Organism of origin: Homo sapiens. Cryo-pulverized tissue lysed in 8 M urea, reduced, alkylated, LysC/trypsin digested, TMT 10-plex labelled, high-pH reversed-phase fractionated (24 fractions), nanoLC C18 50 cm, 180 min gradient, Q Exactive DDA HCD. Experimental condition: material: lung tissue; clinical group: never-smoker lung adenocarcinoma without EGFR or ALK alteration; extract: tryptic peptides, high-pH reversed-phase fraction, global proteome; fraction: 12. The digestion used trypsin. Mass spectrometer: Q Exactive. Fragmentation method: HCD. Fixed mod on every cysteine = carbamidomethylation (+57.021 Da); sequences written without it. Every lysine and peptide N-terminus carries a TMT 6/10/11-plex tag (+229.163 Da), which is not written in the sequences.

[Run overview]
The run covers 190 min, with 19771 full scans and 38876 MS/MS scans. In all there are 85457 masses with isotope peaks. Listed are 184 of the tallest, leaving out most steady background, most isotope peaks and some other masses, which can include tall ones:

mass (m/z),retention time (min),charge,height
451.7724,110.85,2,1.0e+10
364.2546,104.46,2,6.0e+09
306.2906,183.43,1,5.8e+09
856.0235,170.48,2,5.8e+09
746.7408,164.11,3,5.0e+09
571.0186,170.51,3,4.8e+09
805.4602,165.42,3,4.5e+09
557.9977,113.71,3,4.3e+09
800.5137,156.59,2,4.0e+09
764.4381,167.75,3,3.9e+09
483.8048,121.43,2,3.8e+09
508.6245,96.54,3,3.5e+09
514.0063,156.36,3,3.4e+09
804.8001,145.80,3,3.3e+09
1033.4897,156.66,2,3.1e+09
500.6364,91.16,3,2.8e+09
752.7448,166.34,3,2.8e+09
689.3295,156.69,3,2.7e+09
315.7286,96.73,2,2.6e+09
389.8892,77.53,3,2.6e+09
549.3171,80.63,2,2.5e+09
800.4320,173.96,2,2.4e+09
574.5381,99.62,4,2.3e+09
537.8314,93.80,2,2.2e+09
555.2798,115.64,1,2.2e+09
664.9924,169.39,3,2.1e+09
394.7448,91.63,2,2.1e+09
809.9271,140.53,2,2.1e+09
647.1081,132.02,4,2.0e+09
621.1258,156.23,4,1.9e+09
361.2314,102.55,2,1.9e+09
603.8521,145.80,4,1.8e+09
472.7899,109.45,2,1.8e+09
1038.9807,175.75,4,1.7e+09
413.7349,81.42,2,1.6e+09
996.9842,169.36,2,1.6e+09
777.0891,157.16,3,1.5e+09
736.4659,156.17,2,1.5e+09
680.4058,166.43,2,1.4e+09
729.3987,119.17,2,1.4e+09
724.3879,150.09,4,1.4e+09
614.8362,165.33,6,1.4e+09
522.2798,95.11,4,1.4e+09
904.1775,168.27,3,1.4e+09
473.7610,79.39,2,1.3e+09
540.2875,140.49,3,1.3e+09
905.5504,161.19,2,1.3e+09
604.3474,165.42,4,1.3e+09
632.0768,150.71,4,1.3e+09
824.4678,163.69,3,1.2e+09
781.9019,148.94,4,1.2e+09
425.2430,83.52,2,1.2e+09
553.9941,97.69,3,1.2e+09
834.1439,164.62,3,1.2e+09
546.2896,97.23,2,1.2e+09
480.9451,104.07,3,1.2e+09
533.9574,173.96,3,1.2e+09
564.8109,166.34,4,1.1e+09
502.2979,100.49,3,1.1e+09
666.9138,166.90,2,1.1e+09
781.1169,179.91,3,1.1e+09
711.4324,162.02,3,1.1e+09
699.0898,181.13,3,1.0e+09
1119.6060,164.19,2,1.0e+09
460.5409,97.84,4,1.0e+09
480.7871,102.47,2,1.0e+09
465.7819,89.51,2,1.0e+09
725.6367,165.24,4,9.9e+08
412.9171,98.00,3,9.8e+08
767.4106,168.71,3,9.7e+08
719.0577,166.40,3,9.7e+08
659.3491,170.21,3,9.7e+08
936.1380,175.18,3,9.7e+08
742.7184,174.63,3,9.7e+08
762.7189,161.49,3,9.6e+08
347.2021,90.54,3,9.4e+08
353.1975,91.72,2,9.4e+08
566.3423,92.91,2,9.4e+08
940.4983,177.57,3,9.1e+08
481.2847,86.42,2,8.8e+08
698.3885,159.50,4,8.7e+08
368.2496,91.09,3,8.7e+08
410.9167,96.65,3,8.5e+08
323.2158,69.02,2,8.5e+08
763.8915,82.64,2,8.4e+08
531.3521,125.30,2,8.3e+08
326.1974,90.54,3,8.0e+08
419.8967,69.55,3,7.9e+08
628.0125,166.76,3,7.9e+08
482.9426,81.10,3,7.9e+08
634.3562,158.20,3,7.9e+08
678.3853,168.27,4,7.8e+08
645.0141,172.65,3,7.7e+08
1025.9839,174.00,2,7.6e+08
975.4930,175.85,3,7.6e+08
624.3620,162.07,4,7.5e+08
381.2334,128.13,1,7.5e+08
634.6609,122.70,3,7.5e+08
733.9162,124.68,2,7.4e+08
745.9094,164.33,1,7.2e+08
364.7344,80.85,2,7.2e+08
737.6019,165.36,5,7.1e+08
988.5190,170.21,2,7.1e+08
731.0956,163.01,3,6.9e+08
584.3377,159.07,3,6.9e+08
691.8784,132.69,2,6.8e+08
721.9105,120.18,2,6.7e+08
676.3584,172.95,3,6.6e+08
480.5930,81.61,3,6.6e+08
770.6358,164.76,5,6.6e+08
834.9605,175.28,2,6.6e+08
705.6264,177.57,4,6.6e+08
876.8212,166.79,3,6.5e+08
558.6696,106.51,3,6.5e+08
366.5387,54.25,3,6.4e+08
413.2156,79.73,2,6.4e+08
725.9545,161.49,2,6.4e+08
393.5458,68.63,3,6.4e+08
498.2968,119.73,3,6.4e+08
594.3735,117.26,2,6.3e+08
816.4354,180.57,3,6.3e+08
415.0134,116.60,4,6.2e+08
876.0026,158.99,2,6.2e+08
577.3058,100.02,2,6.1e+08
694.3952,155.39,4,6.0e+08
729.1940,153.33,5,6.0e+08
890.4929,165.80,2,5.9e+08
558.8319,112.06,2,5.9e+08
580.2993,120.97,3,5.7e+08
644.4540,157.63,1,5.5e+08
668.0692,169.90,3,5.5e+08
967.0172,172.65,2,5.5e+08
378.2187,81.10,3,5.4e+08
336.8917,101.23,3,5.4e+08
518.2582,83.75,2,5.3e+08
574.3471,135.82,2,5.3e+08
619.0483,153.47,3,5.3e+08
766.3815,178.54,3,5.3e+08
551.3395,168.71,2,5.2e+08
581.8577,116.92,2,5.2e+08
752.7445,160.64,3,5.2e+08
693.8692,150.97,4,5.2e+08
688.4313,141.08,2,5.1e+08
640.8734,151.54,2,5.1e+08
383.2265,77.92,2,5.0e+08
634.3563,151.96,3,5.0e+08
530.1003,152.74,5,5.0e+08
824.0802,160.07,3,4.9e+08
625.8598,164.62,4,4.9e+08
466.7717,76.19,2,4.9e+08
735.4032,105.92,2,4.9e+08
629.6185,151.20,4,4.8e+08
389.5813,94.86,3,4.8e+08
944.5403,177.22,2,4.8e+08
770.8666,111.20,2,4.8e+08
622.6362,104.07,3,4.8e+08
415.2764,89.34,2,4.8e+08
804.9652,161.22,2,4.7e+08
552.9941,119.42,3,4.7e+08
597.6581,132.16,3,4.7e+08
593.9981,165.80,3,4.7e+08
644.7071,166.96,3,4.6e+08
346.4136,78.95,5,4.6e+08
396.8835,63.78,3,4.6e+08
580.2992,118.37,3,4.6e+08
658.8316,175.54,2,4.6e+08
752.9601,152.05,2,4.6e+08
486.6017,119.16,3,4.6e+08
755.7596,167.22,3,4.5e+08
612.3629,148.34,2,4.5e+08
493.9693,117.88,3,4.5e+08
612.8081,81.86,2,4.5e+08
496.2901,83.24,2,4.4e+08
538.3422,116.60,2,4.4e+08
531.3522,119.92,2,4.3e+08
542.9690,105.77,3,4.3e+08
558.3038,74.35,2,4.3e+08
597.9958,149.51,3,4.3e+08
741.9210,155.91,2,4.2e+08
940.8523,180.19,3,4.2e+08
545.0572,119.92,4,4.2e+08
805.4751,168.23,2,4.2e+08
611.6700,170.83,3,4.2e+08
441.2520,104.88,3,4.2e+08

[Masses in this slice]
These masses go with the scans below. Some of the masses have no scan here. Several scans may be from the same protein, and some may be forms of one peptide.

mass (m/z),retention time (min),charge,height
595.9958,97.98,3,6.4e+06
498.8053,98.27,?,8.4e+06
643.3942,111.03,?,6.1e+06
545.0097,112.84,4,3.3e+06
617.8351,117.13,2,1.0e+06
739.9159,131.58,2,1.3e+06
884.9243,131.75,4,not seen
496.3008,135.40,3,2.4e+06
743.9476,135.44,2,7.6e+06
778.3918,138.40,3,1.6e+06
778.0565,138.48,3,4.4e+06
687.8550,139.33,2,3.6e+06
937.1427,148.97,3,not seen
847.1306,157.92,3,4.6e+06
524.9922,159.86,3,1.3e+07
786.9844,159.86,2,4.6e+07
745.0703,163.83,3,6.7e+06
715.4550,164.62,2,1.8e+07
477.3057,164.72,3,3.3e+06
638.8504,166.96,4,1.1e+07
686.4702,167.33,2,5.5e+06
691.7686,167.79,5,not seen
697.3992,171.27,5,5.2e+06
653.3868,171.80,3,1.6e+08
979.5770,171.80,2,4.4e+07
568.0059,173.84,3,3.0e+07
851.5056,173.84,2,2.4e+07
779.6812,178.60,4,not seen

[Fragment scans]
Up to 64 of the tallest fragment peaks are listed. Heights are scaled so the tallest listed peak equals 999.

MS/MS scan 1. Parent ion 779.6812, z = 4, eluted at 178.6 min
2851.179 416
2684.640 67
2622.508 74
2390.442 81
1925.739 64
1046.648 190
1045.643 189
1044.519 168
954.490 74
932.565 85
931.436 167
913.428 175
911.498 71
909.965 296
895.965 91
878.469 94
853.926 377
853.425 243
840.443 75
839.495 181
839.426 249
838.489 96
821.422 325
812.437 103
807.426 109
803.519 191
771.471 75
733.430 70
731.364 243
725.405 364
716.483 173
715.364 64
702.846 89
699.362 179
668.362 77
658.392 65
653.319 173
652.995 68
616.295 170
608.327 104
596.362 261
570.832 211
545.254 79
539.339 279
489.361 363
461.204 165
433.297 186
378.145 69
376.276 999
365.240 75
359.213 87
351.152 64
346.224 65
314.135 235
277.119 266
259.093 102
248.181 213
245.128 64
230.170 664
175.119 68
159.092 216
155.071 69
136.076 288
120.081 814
Candidate: EDRESLQM[+15.9949]AVGPFLHILESNLLK with an M+2 precursor (almost certain)
Source protein: Lysophosphatidic acid phosphatase type 6 (ACP6, Q9NPH0)
Matched peaks:
376.28  y(1)
489.36  y(2)
716.48  y(4)
803.52  y(5)
932.57  y(6)
1045.64  y(7)
359.21  b(1)
653.32  b(9)^2
731.36  b(11)^2
853.43  b(13)^2
909.97  b(14)^2
120.08  Imm-F
230.17  tag ion
853.93  b(13)^2 iso1
1046.65  y(7) iso1

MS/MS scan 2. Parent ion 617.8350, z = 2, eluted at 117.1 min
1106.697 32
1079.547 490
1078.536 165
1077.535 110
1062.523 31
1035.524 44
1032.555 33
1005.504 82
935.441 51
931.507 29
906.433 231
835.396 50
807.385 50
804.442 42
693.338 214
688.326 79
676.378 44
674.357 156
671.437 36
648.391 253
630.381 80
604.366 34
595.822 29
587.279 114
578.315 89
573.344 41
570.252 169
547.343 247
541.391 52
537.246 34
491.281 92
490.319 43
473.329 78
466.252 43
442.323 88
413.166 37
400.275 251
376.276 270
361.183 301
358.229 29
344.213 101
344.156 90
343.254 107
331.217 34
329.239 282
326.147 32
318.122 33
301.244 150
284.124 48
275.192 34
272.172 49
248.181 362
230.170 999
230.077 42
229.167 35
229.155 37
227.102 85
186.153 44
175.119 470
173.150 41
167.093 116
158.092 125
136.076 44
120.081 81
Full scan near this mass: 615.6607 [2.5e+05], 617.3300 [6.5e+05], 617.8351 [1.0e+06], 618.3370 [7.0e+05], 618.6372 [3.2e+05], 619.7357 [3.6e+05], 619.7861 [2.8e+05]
Candidate: VAFTPEGER (almost certain)
Source protein: Endoplasmic reticulum chaperone BiP (HSPA5, P11021)
Matched peaks:
175.12  y(1)
361.18  y(3)
587.28  y(5)
688.33  y(6)
835.40  y(7)
906.43  y(8)
329.24  b(1)
400.28  b(2)
547.34  b(3)
648.39  b(4)
931.51  b(7)
158.09  y(1)-NH3
344.16  y(3)-NH3
570.25  y(5)-NH3
630.38  b(4)-H2O
301.24  a(1)
284.12  int(PEG)
413.17  int(PEGE)
120.08  Imm-F
230.17  tag ion

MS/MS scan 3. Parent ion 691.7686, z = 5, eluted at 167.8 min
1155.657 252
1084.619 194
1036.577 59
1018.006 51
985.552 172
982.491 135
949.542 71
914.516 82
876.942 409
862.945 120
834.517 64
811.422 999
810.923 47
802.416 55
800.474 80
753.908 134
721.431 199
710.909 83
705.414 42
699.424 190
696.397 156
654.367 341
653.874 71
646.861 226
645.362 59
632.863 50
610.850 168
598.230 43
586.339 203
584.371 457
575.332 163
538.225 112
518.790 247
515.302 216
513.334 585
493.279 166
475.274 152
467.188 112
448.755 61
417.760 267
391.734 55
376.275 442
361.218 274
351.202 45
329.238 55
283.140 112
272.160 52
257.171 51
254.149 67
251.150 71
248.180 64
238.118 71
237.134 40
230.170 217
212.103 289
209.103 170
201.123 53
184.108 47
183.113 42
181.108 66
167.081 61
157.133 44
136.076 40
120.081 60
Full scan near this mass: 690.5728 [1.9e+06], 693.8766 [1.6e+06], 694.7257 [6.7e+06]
Candidate: VADALTNAVAHVDDMPNALSALSDLHAHK (almost certain)
Source protein: Hemoglobin subunit alpha (HBA1, P69905) (or a close relative)
Matched peaks:
376.28  y(1)
513.33  y(2)
257.17  y(2)^2
584.37  y(3)
721.43  y(4)
361.22  y(4)^2
834.52  y(5)
417.76  y(5)^2
949.54  y(6)
475.27  y(6)^2
1036.58  y(7)
518.79  y(7)^2
575.33  y(8)^2
610.85  y(9)^2
654.37  y(10)^2
710.91  y(11)^2
329.24  b(1)
515.30  b(3)
586.34  b(4)
699.42  b(5)
800.47  b(6)
914.52  b(7)
985.55  b(8)
1084.62  b(9)
1155.66  b(10)
646.86  b(11)^2
696.40  b(12)^2
753.91  b(13)^2
811.42  b(14)^2
876.94  b(15)^2
982.49  b(17)^2
1018.01  b(18)^2
645.36  y(10)-H2O^2
802.42  b(14)-H2O^2
181.11  int(AH-CO)
183.11  int(LS-H2O)
184.11  int(PN-CO)
201.12  int(LS)
209.10  int(AH)
212.10  int(PN)
237.13  int(HV)
251.15  int(LH)
254.15  int(ALS-H2O)
272.16  int(ALS)
283.14  int(PNA)
467.19  int(HVDD)
230.17  tag ion

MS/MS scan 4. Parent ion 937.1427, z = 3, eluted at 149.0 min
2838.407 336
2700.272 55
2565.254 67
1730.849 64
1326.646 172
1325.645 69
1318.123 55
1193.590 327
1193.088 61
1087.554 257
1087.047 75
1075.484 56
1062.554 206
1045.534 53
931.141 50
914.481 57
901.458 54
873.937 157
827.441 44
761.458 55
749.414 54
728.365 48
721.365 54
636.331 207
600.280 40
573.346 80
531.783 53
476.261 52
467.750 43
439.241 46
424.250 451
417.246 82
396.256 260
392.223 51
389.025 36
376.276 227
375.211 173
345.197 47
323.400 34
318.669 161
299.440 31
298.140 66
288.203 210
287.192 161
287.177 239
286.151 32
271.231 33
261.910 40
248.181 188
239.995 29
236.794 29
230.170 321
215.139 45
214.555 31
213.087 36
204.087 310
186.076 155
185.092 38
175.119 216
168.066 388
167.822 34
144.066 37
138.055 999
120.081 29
Candidate: GHPDLQGQPAEEIFESVGDRELR with an M+1 precursor (almost certain)
Source protein: Protein ERGIC-53 (LMAN1, P49257)
Matched peaks:
175.12  y(1)
288.20  y(2)
417.25  y(3)
573.35  y(4)
287.18  y(4)^2
873.94  y(15)^2
1087.05  y(19)^2
1193.09  y(21)^2
287.19  b(1)
424.25  b(2)
636.33  b(4)
318.67  b(4)^2
749.41  b(5)
375.21  b(5)^2
439.24  b(6)^2
467.75  b(7)^2
1062.55  b(8)
531.78  b(8)^2
728.37  y(6)-NH3
827.44  y(7)-NH3
1045.53  b(8)-NH3
396.26  a(2)
931.14  parent-NH3^3
185.09  int(PD-CO)
213.09  int(PD)
286.15  int(RE)
298.14  int(PAE)
120.08  Imm-F
230.17  tag ion
1087.55  y(19)^2 iso1
1193.59  y(21)^2 iso1

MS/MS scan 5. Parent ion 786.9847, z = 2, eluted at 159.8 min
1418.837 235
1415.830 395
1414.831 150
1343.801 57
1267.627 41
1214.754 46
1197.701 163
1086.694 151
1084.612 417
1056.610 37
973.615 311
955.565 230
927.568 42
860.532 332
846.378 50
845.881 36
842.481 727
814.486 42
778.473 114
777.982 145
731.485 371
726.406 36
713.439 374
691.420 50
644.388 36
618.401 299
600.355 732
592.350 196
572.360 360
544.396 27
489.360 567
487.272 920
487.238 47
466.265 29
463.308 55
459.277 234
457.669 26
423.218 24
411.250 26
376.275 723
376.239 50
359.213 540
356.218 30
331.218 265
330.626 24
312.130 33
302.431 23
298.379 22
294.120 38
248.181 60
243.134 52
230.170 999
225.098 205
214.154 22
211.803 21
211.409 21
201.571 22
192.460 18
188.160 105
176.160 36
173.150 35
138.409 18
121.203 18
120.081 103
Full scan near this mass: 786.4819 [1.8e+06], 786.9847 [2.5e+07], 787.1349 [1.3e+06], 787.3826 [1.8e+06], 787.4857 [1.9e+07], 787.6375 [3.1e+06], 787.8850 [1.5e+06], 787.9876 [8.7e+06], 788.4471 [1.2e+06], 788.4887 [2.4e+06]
Candidate: EQIIELELK (almost certain)
Source protein: Stalled ribosome sensor GCN1 (GCN1, Q92616)
Matched peaks:
376.28  y(1)
489.36  y(2)
618.40  y(3)
731.49  y(4)
860.53  y(5)
973.62  y(6)
1086.69  y(7)
1214.75  y(8)
359.21  b(1)
487.27  b(2)
600.36  b(3)
713.44  b(4)
842.48  b(5)
955.57  b(6)
1084.61  b(7)
1197.70  b(8)
331.22  a(1)
459.28  a(2)
572.36  a(3)
814.49  a(5)
927.57  a(6)
1056.61  a(7)
777.98  parent-H2O^2
778.47  parent-NH3^2
243.13  int(IE)
356.22  int(IIE)
230.17  tag ion

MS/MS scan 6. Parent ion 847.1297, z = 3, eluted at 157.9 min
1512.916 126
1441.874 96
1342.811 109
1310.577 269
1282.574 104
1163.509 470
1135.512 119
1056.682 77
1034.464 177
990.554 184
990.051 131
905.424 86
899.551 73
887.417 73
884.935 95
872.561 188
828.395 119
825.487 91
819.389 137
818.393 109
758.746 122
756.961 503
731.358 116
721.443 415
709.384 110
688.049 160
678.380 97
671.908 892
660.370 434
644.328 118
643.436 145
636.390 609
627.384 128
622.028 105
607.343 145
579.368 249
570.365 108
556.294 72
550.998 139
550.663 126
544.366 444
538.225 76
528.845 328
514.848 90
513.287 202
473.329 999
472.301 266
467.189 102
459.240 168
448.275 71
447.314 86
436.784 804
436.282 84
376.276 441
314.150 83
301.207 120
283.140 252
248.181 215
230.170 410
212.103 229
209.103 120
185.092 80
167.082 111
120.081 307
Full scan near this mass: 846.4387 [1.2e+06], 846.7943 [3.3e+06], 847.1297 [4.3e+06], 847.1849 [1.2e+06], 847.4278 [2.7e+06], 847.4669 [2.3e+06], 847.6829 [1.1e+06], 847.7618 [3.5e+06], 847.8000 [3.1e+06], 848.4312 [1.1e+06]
Candidate: KVADALTNAVAHVDDM[+15.9949]PNAL (more likely than not); else KVADALTNAVAHVDDMP[+15.9949]NAL (less likely)
Source protein: Hemoglobin subunit alpha (HBA1, P69905) (or a close relative)
Matched peaks, taking the likeliest candidate:
872.56  b(4)
436.78  b(4)^2
472.30  b(5)^2
1056.68  b(6)
528.85  b(6)^2
579.37  b(7)^2
636.39  b(8)^2
1342.81  b(9)
671.91  b(9)^2
1441.87  b(10)
721.44  b(10)^2
1512.92  b(11)
756.96  b(11)^2
825.49  b(12)^2
990.05  b(15)^2
570.37  b(7)-H2O^2
627.38  b(8)-H2O^2
283.14  int(PNA)
467.19  int(HVDD)
230.17  tag ion
990.55  b(15)^2 iso1

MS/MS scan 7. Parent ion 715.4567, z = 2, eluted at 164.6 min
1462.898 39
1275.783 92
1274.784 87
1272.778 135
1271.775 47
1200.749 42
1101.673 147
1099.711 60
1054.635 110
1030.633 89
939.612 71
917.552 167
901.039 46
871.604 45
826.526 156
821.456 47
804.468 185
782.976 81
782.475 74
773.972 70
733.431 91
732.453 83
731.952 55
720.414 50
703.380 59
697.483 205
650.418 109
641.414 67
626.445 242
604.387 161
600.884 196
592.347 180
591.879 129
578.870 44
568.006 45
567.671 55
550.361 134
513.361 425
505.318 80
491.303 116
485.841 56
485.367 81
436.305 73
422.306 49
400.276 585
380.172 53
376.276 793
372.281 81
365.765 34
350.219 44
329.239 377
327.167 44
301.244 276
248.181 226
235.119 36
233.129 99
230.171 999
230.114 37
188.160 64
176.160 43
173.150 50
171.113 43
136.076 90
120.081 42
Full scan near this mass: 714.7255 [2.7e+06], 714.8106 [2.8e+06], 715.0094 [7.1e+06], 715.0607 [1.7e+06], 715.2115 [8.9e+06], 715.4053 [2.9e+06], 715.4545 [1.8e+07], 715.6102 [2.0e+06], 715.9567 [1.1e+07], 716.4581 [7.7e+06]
Candidate: VAILAELDK (almost certain)
Source protein: SOSS complex subunit C (INIP, Q9NRY2)
Matched peaks:
376.28  y(1)
491.30  y(2)
604.39  y(3)
733.43  y(4)
804.47  y(5)
917.55  y(6)
1030.63  y(7)
1101.67  y(8)
329.24  b(1)
400.28  b(2)
513.36  b(3)
626.45  b(4)
697.48  b(5)
826.53  b(6)
939.61  b(7)
1054.64  b(8)
301.24  a(1)
372.28  a(2)
485.37  a(3)
230.17  tag ion

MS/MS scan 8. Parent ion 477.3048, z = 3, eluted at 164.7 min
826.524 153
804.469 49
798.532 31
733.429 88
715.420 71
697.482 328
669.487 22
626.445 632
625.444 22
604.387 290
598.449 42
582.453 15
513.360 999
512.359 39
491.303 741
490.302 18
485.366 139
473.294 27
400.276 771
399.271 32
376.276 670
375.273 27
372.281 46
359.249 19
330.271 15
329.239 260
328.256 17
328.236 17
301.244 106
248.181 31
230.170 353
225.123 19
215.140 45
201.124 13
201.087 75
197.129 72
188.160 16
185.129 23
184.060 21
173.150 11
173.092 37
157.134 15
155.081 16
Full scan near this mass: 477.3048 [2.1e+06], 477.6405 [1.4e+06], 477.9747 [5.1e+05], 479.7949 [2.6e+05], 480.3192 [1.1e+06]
The same neutral mass as scan 7, in a different charge state and at about the same time. Recurring here: scan 7's b(4), b(5), b(6), y(1), y(2), y(3), y(4) and y(5).
Candidate: VAILAELDK (almost certain)
Source protein: SOSS complex subunit C (INIP, Q9NRY2)
Matched peaks:
376.28  y(1)
491.30  y(2)
604.39  y(3)
733.43  y(4)
804.47  y(5)
329.24  b(1)
400.28  b(2)
513.36  b(3)
626.45  b(4)
697.48  b(5)
826.52  b(6)
359.25  y(1)-NH3
473.29  y(2)-H2O
715.42  y(4)-H2O
301.24  a(1)
372.28  a(2)
485.37  a(3)
598.45  a(4)
669.49  a(5)
798.53  a(6)
157.13  int(AI-CO)
173.09  int(AE-CO)
185.13  int(AI)
201.09  int(AE)
230.17  tag ion

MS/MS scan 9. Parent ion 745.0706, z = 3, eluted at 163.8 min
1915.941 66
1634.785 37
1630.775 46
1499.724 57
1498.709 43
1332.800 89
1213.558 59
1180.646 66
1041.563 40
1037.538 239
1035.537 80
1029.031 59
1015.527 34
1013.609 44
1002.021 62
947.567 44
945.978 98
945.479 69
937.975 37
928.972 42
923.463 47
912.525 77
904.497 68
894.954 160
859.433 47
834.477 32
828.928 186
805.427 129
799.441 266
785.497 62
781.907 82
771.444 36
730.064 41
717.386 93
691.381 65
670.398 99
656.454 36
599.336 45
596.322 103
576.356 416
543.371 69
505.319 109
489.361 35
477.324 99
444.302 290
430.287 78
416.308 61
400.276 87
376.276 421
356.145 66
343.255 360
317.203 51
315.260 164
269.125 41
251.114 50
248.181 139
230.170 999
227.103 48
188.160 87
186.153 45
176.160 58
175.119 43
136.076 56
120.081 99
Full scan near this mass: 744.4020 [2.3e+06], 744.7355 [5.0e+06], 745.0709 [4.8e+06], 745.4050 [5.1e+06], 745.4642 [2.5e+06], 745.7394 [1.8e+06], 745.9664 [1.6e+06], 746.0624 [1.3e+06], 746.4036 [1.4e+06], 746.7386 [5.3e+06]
Candidate: LTPEEIERMVNDAEK with an M+1 precursor (almost certain)
Source protein: Endoplasmic reticulum chaperone BiP (HSPA5, P11021)
Matched peaks:
376.28  y(1)
505.32  y(2)
576.36  y(3)
691.38  y(4)
805.43  y(5)
904.50  y(6)
1035.54  y(7)
596.32  y(8)^2
717.39  y(10)^2
781.91  y(11)^2
894.95  y(13)^2
945.48  y(14)^2
343.26  b(1)
444.30  b(2)
670.40  b(4)
799.44  b(5)
912.53  b(6)
1041.56  b(7)
599.34  b(8)^2
828.93  b(12)^2
928.97  b(14)^2
1180.65  b(8)-NH3
315.26  a(1)
416.31  a(2)
771.44  a(5)
227.10  int(PE)
356.15  int(PEE)
230.17  tag ion
945.98  y(14)^2 iso1

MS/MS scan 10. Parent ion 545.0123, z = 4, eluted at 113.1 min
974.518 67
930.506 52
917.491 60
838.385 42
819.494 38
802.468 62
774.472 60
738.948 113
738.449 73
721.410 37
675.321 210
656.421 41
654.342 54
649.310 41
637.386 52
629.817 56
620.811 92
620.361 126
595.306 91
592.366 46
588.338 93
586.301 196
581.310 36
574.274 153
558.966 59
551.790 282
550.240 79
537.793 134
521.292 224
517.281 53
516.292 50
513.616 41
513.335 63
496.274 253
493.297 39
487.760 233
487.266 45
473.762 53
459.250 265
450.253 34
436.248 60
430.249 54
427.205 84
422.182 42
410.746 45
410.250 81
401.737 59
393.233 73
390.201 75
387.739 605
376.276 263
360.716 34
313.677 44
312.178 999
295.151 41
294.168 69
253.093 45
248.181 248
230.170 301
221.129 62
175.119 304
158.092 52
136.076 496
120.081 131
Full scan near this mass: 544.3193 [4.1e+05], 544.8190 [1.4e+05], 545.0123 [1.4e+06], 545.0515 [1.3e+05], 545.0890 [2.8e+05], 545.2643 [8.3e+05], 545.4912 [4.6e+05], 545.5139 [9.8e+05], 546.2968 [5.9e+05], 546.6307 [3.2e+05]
Candidate: YQVM[+15.9949]VNGQSSYTFDHR (almost certain)
Source protein: Galectin-10 (CLC, Q05315)
Matched peaks:
175.12  y(1)
312.18  y(2)
427.21  y(3)
574.27  y(4)
675.32  y(5)
838.39  y(6)
393.23  b(1)
521.29  b(2)
620.36  b(3)
158.09  y(1)-NH3
294.17  y(2)-H2O
295.15  y(2)-NH3
802.47  b(5)-CH4SO
493.30  a(2)
592.37  a(3)
120.08  Imm-F
136.08  Imm-Y
230.17  tag ion

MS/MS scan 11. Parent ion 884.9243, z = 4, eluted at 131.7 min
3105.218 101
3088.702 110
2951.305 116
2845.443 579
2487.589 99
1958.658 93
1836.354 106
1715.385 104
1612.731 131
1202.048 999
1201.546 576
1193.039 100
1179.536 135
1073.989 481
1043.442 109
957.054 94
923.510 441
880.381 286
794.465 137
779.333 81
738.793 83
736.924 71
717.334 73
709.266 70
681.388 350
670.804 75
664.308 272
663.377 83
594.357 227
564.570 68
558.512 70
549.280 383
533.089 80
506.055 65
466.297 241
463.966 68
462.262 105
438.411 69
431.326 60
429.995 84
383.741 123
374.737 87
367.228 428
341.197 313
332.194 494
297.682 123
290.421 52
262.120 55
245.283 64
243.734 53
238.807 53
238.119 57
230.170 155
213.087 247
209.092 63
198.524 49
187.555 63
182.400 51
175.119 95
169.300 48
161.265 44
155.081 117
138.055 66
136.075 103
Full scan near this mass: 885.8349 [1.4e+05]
Candidate: HVQSLEPDPGTPGSERTEALYYTDDTAMAR (highly likely)
Source protein: ADP-ribosylhydrolase ARH3 (ADPRS, Q9NX46)
Matched peaks:
175.12  y(1)
549.28  y(5)
664.31  y(6)
779.33  y(7)
880.38  y(8)
1043.44  y(9)
1073.99  y(19)^2
1201.55  y(22)^2
367.23  b(1)
466.30  b(2)
594.36  b(3)
297.68  b(3)^2
681.39  b(4)
341.20  b(4)^2
794.47  b(5)
923.51  b(6)
462.26  b(6)^2
1193.04  y(22)-NH3^2
663.38  b(4)-H2O
332.19  b(4)-H2O^2
155.08  int(PG)
213.09  int(PD)
136.08  Imm-Y
230.17  tag ion
1202.05  y(22)^2 iso1

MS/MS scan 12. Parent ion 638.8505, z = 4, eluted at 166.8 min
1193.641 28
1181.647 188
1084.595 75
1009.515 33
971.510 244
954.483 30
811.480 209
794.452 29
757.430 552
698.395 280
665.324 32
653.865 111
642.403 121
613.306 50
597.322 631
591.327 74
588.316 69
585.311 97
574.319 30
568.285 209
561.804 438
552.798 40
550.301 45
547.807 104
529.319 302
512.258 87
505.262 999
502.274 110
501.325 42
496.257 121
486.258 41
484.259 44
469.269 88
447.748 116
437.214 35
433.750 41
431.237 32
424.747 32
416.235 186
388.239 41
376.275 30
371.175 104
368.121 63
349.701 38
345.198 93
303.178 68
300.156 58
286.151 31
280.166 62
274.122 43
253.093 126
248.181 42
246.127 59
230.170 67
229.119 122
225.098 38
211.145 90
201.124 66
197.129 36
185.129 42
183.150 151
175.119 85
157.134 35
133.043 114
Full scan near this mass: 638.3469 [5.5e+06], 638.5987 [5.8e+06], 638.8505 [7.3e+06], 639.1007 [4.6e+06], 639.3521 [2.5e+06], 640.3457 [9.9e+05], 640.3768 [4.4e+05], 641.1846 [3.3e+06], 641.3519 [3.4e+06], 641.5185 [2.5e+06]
Candidate: DALLDHDLALPLCLLM[+15.9949]AQQR with an M+1 precursor (highly likely)
Source protein: THO complex subunit 2 (THOC2, Q8NI27)
Matched peaks:
175.12  y(1)
303.18  y(2)
431.24  y(3)
502.27  y(4)
345.20  b(1)
416.24  b(2)
529.32  b(3)
642.40  b(4)
757.43  b(5)
447.75  b(6)^2
1009.52  b(7)
505.26  b(7)^2
561.80  b(8)^2
1193.64  b(9)
597.32  b(9)^2
653.87  b(10)^2
286.15  y(2)-NH3
585.31  y(5)-CH4SO
698.40  y(6)-CH4SO
811.48  y(7)-CH4SO
971.51  y(8)-CH4SO
1084.60  y(9)-CH4SO
1181.65  y(10)-CH4SO
496.26  b(7)-H2O^2
552.80  b(8)-H2O^2
588.32  b(9)-H2O^2
388.24  a(2)
501.33  a(3)
157.13  int(AL-CO)
183.15  int(LP-CO)
185.13  int(AL)
201.12  int(LD-CO)
211.15  int(LP)
225.10  int(DH-CO)
229.12  int(LD)
246.13  int(LC-CO)
253.09  int(DH)
274.12  int(LC)
300.16  int(DLA)
368.12  int(DHD)
371.18  int(PLC)
437.21  int(HDLA)
484.26  int(LPLC)
133.04  Imm-C(cam)
230.17  tag ion

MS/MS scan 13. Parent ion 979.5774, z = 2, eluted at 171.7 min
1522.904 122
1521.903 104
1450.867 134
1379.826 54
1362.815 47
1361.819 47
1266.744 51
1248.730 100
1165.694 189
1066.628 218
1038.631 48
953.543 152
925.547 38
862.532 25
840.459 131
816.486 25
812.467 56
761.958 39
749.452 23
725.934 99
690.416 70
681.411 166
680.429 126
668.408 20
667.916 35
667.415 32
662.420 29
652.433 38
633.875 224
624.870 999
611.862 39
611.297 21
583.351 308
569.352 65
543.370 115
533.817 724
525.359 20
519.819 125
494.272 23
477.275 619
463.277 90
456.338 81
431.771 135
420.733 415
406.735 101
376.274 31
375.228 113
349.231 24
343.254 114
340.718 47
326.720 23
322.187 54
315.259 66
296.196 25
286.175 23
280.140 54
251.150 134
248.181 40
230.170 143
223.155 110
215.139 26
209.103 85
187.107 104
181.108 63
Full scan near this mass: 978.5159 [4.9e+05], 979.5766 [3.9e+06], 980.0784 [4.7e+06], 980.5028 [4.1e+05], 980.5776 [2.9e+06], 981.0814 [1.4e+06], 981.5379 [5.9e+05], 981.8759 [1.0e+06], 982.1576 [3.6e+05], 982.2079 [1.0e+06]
Candidate: LLSHCLLVTLAAHLPA (almost certain)
Source protein: Hemoglobin subunit alpha (HBA1, P69905) (or a close relative)
Matched peaks:
187.11  y(2)
343.25  b(1)
456.34  b(2)
543.37  b(3)
680.43  b(4)
840.46  b(5)
953.54  b(6)
1066.63  b(7)
1165.69  b(8)
583.35  b(8)^2
1266.74  b(9)
633.88  b(9)^2
1379.83  b(10)
690.42  b(10)^2
1450.87  b(11)
725.93  b(11)^2
1521.90  b(12)
525.36  b(3)-H2O
662.42  b(4)-H2O
1248.73  b(9)-H2O
624.87  b(9)-H2O^2
1361.82  b(10)-H2O
681.41  b(10)-H2O^2
315.26  a(1)
652.43  a(4)
812.47  a(5)
925.55  a(6)
1038.63  a(7)
181.11  int(AH-CO)
209.10  int(AH)
215.14  int(TL)
223.16  int(HL-CO)
251.15  int(HL)
280.14  int(AAH)
286.18  int(TLA)
322.19  int(AHL)
230.17  tag ion
1362.82  b(10)-H2O iso1
1522.90  b(12) iso1

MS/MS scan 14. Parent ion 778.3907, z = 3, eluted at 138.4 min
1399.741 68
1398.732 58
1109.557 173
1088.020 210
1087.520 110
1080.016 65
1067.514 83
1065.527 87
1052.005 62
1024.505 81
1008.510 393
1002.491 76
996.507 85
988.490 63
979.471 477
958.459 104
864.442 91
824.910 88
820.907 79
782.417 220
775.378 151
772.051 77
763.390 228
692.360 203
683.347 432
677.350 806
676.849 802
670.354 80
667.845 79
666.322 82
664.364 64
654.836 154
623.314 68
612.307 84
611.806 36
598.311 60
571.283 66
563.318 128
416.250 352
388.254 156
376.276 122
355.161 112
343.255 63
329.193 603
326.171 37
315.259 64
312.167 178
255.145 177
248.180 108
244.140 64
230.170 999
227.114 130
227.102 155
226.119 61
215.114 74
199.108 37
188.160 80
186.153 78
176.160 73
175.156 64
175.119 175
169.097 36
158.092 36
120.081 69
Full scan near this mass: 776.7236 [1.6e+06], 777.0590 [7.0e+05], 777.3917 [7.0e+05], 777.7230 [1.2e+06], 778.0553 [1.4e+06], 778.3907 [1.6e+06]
Candidate: WFEATDSRTPEVPAGEGPR with an M+2 precursor (almost certain)
Source protein: TRIO and F-actin-binding protein (TRIOBP, Q9H2D6)
Matched peaks:
175.12  y(1)
329.19  y(3)
683.35  y(7)
782.42  y(8)
1008.51  y(10)
1109.56  y(11)
676.85  y(13)^2
958.46  y(18)^2
416.25  b(1)
563.32  b(2)
692.36  b(3)
763.39  b(4)
864.44  b(5)
979.47  b(6)
611.81  b(8)^2
775.38  b(11)^2
824.91  b(12)^2
158.09  y(1)-NH3
255.15  y(2)-NH3
312.17  y(3)-NH3
666.32  y(7)-NH3
667.85  y(13)-H2O^2
388.25  a(1)
664.36  a(3)
772.05  parent-NH3^3
169.10  int(PA)
199.11  int(TP)
226.12  int(PAG)
227.10  int(PE)
244.14  int(SR)
326.17  int(PEV)
355.16  int(PAGE)
120.08  Imm-F
230.17  tag ion
612.31  b(8)^2 iso1
677.35  y(13)^2 iso1

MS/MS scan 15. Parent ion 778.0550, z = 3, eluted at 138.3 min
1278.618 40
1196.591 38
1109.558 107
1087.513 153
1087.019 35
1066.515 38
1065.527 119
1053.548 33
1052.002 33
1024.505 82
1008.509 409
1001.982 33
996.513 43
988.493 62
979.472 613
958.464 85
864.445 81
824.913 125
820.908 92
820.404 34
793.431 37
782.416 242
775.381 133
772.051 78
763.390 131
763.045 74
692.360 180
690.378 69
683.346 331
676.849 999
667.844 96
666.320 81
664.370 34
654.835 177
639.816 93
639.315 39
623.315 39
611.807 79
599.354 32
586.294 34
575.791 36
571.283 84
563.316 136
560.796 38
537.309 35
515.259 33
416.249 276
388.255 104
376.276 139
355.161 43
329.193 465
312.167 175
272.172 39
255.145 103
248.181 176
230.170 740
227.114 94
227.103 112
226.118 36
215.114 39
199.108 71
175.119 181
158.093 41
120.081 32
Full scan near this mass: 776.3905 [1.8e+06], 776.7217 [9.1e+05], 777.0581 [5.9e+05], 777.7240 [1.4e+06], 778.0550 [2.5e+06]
Candidate: WFEATDSRTPEVPAGEGPR with an M+1 precursor (almost certain)
Source protein: TRIO and F-actin-binding protein (TRIOBP, Q9H2D6)
Matched peaks:
175.12  y(1)
272.17  y(2)
329.19  y(3)
515.26  y(5)
586.29  y(6)
683.35  y(7)
782.42  y(8)
1008.51  y(10)
1109.56  y(11)
676.85  y(13)^2
820.40  y(16)^2
958.46  y(18)^2
416.25  b(1)
563.32  b(2)
692.36  b(3)
763.39  b(4)
864.45  b(5)
979.47  b(6)
611.81  b(8)^2
775.38  b(11)^2
824.91  b(12)^2
1001.98  b(16)^2
158.09  y(1)-NH3
255.15  y(2)-NH3
312.17  y(3)-NH3
666.32  y(7)-NH3
667.84  y(13)-H2O^2
388.26  a(1)
664.37  a(3)
772.05  parent-NH3^3
199.11  int(TP)
226.12  int(PAG)
227.10  int(PE)
355.16  int(PAGE)
120.08  Imm-F
230.17  tag ion
820.91  y(16)^2 iso1

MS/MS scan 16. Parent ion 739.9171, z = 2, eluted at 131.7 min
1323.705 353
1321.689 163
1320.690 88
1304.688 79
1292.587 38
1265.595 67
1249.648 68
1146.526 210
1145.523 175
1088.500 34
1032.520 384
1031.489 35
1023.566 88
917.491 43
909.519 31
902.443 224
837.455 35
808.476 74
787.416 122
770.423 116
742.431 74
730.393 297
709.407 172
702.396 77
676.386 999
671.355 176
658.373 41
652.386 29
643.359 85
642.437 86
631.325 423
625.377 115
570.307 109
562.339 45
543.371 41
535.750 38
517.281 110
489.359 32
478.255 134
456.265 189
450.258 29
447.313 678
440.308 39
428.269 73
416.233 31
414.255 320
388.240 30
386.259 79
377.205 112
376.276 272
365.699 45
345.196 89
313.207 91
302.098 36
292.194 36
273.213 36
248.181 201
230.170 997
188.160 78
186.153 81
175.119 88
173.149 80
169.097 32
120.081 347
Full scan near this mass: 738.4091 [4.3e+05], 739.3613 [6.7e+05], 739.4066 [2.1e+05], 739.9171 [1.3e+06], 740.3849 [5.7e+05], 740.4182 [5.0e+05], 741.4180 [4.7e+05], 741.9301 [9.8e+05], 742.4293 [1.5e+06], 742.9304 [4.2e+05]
Candidate: PENTVFDAK (almost certain)
Source protein: Endoplasmic reticulum chaperone BiP (HSPA5, P11021)
Matched peaks:
376.28  y(1)
447.31  y(2)
562.34  y(3)
709.41  y(4)
808.48  y(5)
909.52  y(6)
1023.57  y(7)
456.27  b(2)
570.31  b(3)
671.36  b(4)
770.42  b(5)
917.49  b(6)
1032.52  b(7)
428.27  a(2)
643.36  a(4)
742.43  a(5)
120.08  Imm-F
230.17  tag ion

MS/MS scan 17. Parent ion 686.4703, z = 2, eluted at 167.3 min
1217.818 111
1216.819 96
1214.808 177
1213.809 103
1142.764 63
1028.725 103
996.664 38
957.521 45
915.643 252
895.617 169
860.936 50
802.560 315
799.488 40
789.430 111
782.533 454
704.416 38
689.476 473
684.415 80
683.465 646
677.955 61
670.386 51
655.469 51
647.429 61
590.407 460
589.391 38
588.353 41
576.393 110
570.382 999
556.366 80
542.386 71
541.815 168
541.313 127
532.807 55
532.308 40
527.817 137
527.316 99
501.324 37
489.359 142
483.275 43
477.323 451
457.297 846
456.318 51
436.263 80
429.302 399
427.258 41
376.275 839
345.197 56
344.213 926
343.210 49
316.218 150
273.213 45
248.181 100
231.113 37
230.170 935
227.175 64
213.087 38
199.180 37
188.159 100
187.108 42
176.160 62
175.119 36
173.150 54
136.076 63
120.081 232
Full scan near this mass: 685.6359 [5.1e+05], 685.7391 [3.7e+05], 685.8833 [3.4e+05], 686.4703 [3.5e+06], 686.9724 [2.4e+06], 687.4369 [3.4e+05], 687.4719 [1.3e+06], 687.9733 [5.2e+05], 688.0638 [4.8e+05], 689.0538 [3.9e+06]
Candidate: NILIVLTK (almost certain)
Source protein: THO complex subunit 2 (THOC2, Q8NI27)
Matched peaks:
376.28  y(1)
477.32  y(2)
590.41  y(3)
689.48  y(4)
802.56  y(5)
915.64  y(6)
1028.73  y(7)
344.21  b(1)
457.30  b(2)
570.38  b(3)
683.47  b(4)
782.53  b(5)
895.62  b(6)
996.66  b(7)
316.22  a(1)
429.30  a(2)
542.39  a(3)
655.47  a(4)
677.96  parent-NH3^2
199.18  int(IL-CO)
227.18  int(IL)
230.17  tag ion

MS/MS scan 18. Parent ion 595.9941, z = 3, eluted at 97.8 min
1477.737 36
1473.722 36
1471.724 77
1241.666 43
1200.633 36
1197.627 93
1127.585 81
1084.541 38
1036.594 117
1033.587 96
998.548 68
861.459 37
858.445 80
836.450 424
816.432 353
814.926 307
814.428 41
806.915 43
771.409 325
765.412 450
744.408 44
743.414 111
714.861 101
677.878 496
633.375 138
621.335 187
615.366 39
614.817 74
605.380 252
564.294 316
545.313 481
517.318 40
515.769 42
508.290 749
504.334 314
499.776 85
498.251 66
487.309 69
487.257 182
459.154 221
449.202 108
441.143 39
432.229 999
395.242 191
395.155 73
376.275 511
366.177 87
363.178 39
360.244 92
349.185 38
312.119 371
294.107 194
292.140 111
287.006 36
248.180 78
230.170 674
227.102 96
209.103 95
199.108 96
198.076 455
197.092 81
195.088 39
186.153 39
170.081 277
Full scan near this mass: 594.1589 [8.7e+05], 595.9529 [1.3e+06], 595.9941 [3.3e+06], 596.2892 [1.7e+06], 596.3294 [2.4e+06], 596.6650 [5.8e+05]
Candidate: SDIPEPEREQK (almost certain)
Source protein: THO complex subunit 2 (THOC2, Q8NI27)
Matched peaks:
376.28  y(1)
504.33  y(2)
633.38  y(3)
395.24  y(4)^2
508.29  y(6)^2
1241.67  y(8)
621.34  y(8)^2
677.88  y(9)^2
432.23  b(2)
545.31  b(3)
771.41  b(5)
487.31  y(2)-NH3
615.37  y(3)-H2O
998.55  y(6)-NH3
499.78  y(6)-NH3^2
1127.59  y(7)-NH3
564.29  y(7)-NH3^2
517.32  a(3)
743.41  a(5)
199.11  int(PE-CO)
227.10  int(PE)
230.17  tag ion

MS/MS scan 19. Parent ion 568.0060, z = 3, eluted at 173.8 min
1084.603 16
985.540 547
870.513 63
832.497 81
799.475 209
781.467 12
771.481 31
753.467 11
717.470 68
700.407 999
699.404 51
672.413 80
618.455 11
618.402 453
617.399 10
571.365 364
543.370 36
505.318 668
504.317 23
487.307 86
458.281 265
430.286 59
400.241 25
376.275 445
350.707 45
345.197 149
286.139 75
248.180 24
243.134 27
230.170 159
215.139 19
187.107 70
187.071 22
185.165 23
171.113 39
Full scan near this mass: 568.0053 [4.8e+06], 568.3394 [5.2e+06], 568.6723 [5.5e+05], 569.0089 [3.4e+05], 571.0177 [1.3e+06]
Candidate: DLLEVADVLEK (almost certain)
Source protein: GrpE protein homolog 1, mitochondrial (GRPEL1, Q9HAV7)
Matched peaks:
376.28  y(1)
505.32  y(2)
618.40  y(3)
717.47  y(4)
832.50  y(5)
345.20  b(1)
458.28  b(2)
571.37  b(3)
700.41  b(4)
799.48  b(5)
870.51  b(6)
985.54  b(7)
1084.60  b(8)
487.31  y(2)-H2O
781.47  b(5)-H2O
430.29  a(2)
543.37  a(3)
672.41  a(4)
771.48  a(5)
171.11  int(VA)
187.07  int(AD)
215.14  int(LE-CO)
243.13  int(LE)
286.14  int(VAD)
230.17  tag ion

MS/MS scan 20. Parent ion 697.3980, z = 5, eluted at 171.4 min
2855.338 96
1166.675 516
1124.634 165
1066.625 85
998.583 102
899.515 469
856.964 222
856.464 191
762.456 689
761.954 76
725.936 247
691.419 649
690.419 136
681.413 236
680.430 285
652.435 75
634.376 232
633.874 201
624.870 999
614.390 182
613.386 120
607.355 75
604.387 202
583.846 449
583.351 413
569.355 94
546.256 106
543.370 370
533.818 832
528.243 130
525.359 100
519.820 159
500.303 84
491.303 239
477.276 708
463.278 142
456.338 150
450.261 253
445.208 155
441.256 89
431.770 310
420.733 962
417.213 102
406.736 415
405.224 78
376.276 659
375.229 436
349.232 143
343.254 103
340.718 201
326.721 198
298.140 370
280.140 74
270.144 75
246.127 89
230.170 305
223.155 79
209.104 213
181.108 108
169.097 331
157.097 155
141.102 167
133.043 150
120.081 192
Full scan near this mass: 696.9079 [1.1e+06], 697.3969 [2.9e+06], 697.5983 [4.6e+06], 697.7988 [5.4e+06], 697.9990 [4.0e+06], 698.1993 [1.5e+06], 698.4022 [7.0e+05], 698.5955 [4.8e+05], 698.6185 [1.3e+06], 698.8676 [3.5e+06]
Against scan 13, this peptide measures about 1524.81 Da heavier. Recurring here: that scan's b(2), b(3), b(4), b(7), b(8)^2, b(9)^2, b(10)^2 and b(11)^2.
Candidate: LLSHCLLVTLAAHLPAEFTPAVHASLDK (almost certain)
Source protein: Hemoglobin subunit alpha (HBA1, P69905) (or a close relative)
Matched peaks:
376.28  y(1)
491.30  y(2)
604.39  y(3)
691.42  y(4)
762.46  y(5)
899.52  y(6)
450.26  y(6)^2
998.58  y(7)
1166.68  y(9)
856.46  y(14)^2
343.25  b(1)
456.34  b(2)
543.37  b(3)
680.43  b(4)
340.72  b(4)^2
420.73  b(5)^2
477.28  b(6)^2
1066.63  b(7)
533.82  b(7)^2
583.35  b(8)^2
633.87  b(9)^2
690.42  b(10)^2
725.94  b(11)^2
441.26  y(6)-H2O^2
525.36  b(3)-H2O
624.87  b(9)-H2O^2
681.41  b(10)-H2O^2
652.44  a(4)
141.10  int(PA-CO)
169.10  int(PA)
181.11  int(AH-CO)
209.10  int(AH)
270.14  int(TPA)
280.14  int(AAH)
298.14  int(PAE)
405.22  int(PAVH)
417.21  int(FTPA)
445.21  int(PAEF)
546.26  int(PAEFT)
120.08  Imm-F
133.04  Imm-C(cam)
230.17  tag ion
634.38  b(9)^2 iso1
856.96  y(14)^2 iso1

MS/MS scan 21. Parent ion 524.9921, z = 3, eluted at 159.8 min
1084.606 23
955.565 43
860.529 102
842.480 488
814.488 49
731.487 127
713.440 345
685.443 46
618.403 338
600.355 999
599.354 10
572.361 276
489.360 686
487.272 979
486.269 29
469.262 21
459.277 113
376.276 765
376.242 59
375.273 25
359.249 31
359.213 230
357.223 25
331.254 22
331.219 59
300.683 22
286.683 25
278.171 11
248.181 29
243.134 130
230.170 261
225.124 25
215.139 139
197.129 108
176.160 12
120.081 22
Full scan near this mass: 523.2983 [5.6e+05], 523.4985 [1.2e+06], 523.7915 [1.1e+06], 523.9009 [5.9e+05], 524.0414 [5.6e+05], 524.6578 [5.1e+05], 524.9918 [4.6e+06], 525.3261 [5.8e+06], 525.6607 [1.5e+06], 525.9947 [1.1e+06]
The same neutral mass as scan 5, in a different charge state and at about the same time. Shared peaks include scan 5's b(5), b(6), b(7), y(1), y(2), y(3), y(4) and y(5).
Candidate: EQIIELELK (almost certain)
Source protein: Stalled ribosome sensor GCN1 (GCN1, Q92616)
Matched peaks:
376.28  y(1)
489.36  y(2)
618.40  y(3)
731.49  y(4)
860.53  y(5)
359.21  b(1)
487.27  b(2)
600.36  b(3)
713.44  b(4)
842.48  b(5)
955.57  b(6)
1084.61  b(7)
359.25  y(1)-NH3
469.26  b(2)-H2O
331.22  a(1)
459.28  a(2)
572.36  a(3)
685.44  a(4)
814.49  a(5)
215.14  int(IE-CO)
225.12  int(IE-H2O)
243.13  int(IE)
230.17  tag ion

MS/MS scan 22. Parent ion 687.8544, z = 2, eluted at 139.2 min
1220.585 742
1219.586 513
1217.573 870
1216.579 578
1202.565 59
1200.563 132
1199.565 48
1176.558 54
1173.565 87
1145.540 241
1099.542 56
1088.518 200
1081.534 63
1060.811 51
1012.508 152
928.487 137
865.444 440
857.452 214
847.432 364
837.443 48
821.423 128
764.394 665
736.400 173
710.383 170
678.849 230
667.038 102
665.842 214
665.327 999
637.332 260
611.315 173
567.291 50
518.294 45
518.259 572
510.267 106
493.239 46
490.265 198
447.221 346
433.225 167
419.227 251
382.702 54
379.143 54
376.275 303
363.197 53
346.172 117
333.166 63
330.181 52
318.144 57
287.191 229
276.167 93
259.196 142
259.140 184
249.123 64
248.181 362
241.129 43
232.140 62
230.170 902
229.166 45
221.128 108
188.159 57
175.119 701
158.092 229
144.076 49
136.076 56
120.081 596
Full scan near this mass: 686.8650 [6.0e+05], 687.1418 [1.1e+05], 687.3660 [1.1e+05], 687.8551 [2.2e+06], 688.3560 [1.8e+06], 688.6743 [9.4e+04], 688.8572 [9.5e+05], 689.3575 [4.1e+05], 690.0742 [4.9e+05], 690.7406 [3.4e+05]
Candidate: GCAFVTFSTR (almost certain)
Source protein: CUGBP Elav-like family member 2 (CELF2, O95319)
Matched peaks:
175.12  y(1)
276.17  y(2)
363.20  y(3)
510.27  y(4)
611.32  y(5)
710.38  y(6)
857.45  y(7)
928.49  y(8)
1088.52  y(9)
287.19  b(1)
447.22  b(2)
518.26  b(3)
665.33  b(4)
764.39  b(5)
865.44  b(6)
1012.51  b(7)
1099.54  b(8)
158.09  y(1)-NH3
259.14  y(2)-NH3
346.17  y(3)-NH3
493.24  y(4)-NH3
847.43  b(6)-H2O
1081.53  b(8)-H2O
259.20  a(1)
419.23  a(2)
490.27  a(3)
637.33  a(4)
736.40  a(5)
837.44  a(6)
678.85  parent-H2O^2
221.13  int(TF-CO)
249.12  int(TF)
379.14  int(CAF)
120.08  Imm-F
230.17  tag ion

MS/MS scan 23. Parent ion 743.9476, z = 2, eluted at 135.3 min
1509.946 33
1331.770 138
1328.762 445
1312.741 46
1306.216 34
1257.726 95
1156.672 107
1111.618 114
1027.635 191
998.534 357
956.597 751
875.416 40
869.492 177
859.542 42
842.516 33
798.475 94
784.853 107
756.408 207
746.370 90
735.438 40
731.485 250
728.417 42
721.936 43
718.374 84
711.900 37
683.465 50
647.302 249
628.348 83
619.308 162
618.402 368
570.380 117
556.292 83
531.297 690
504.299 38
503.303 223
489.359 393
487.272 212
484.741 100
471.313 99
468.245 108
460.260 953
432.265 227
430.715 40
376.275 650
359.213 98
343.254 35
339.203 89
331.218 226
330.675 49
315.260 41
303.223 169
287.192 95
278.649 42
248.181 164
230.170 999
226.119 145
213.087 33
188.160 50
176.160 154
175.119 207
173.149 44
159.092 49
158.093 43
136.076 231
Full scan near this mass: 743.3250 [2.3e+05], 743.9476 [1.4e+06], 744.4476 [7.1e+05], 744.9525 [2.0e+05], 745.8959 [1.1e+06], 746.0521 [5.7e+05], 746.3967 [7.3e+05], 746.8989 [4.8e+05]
Candidate: TEAPQLELK (almost certain)
Source protein: BRO1 domain-containing protein BROX (BROX, Q5VW32)
Matched peaks:
376.28  y(1)
489.36  y(2)
618.40  y(3)
731.49  y(4)
859.54  y(5)
956.60  y(6)
1027.64  y(7)
1156.67  y(8)
331.22  b(1)
460.26  b(2)
531.30  b(3)
628.35  b(4)
756.41  b(5)
869.49  b(6)
998.53  b(7)
1111.62  b(8)
842.52  y(5)-NH3
303.22  a(1)
432.27  a(2)
503.30  a(3)
728.42  a(5)
735.44  parent-NH3^2
226.12  int(PQ)
339.20  int(PQL)
468.25  int(PQLE)
230.17  tag ion

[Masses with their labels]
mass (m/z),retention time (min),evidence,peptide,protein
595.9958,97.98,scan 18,SDIPEPEREQK,THOC2
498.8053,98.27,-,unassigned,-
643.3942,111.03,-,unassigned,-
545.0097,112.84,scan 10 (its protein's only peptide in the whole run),YQVM[+15.9949]VNGQSSYTFDHR,CLC (rests on one peptide)
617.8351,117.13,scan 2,VAFTPEGER,HSPA5
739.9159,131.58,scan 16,PENTVFDAK,HSPA5
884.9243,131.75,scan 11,HVQSLEPDPGTPGSERTEALYYTDDTAMAR,ADPRS
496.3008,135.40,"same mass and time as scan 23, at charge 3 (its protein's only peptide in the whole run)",TEAPQLELK,BROX (rests on one peptide)
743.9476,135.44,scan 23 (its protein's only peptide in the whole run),TEAPQLELK,BROX (rests on one peptide)
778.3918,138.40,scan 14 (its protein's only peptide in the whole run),WFEATDSRTPEVPAGEGPR with an M+2 precursor,TRIOBP (rests on one peptide)
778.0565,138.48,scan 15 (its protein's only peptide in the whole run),WFEATDSRTPEVPAGEGPR with an M+1 precursor,TRIOBP (rests on one peptide)
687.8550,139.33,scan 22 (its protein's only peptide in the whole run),GCAFVTFSTR,CELF2 (rests on one peptide)
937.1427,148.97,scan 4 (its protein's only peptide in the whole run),GHPDLQGQPAEEIFESVGDRELR with an M+1 precursor,LMAN1 (rests on one peptide)
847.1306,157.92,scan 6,KVADALTNAVAHVDDM[+15.9949]PNAL (site uncertain),HBA1 (or a close relative)
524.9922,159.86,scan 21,EQIIELELK,GCN1
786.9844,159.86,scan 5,EQIIELELK,GCN1
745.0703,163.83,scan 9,LTPEEIERMVNDAEK with an M+1 precursor,HSPA5
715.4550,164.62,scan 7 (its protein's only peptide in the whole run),VAILAELDK,INIP (rests on one peptide)
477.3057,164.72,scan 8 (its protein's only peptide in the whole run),VAILAELDK,INIP (rests on one peptide)
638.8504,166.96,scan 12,DALLDHDLALPLCLLM[+15.9949]AQQR with an M+1 precursor,THOC2
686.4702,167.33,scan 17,NILIVLTK,THOC2
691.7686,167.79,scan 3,VADALTNAVAHVDDMPNALSALSDLHAHK,HBA1 (or a close relative)
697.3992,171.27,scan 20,LLSHCLLVTLAAHLPAEFTPAVHASLDK,HBA1 (or a close relative)
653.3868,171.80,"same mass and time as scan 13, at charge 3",LLSHCLLVTLAAHLPA,HBA1 (or a close relative)
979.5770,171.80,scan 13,LLSHCLLVTLAAHLPA,HBA1 (or a close relative)
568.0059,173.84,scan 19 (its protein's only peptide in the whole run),DLLEVADVLEK,GRPEL1 (rests on one peptide)
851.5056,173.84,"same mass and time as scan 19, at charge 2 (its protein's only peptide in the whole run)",DLLEVADVLEK,GRPEL1 (rests on one peptide)
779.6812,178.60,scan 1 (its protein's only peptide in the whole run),EDRESLQM[+15.9949]AVGPFLHILESNLLK with an M+2 precursor,ACP6 (rests on one peptide)

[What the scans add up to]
- Scans 2, 9 and 16: 3 peptides of Endoplasmic reticulum chaperone BiP (HSPA5, P11021). These scans cover residues 66-74, 88-96 and 533-547 of its 654 residues.
- Scans 3, 6, 13 and 20: 4 peptides of Hemoglobin subunit alpha (HBA1, P69905). These scans cover residues 62-91 and 101-128 of its 142 residues.
- Scans 12, 17 and 18: 3 peptides of THO complex subunit 2 (THOC2, Q8NI27). These scans cover residues 731-750, 1122-1129 and 1398-1408 of its 1593 residues.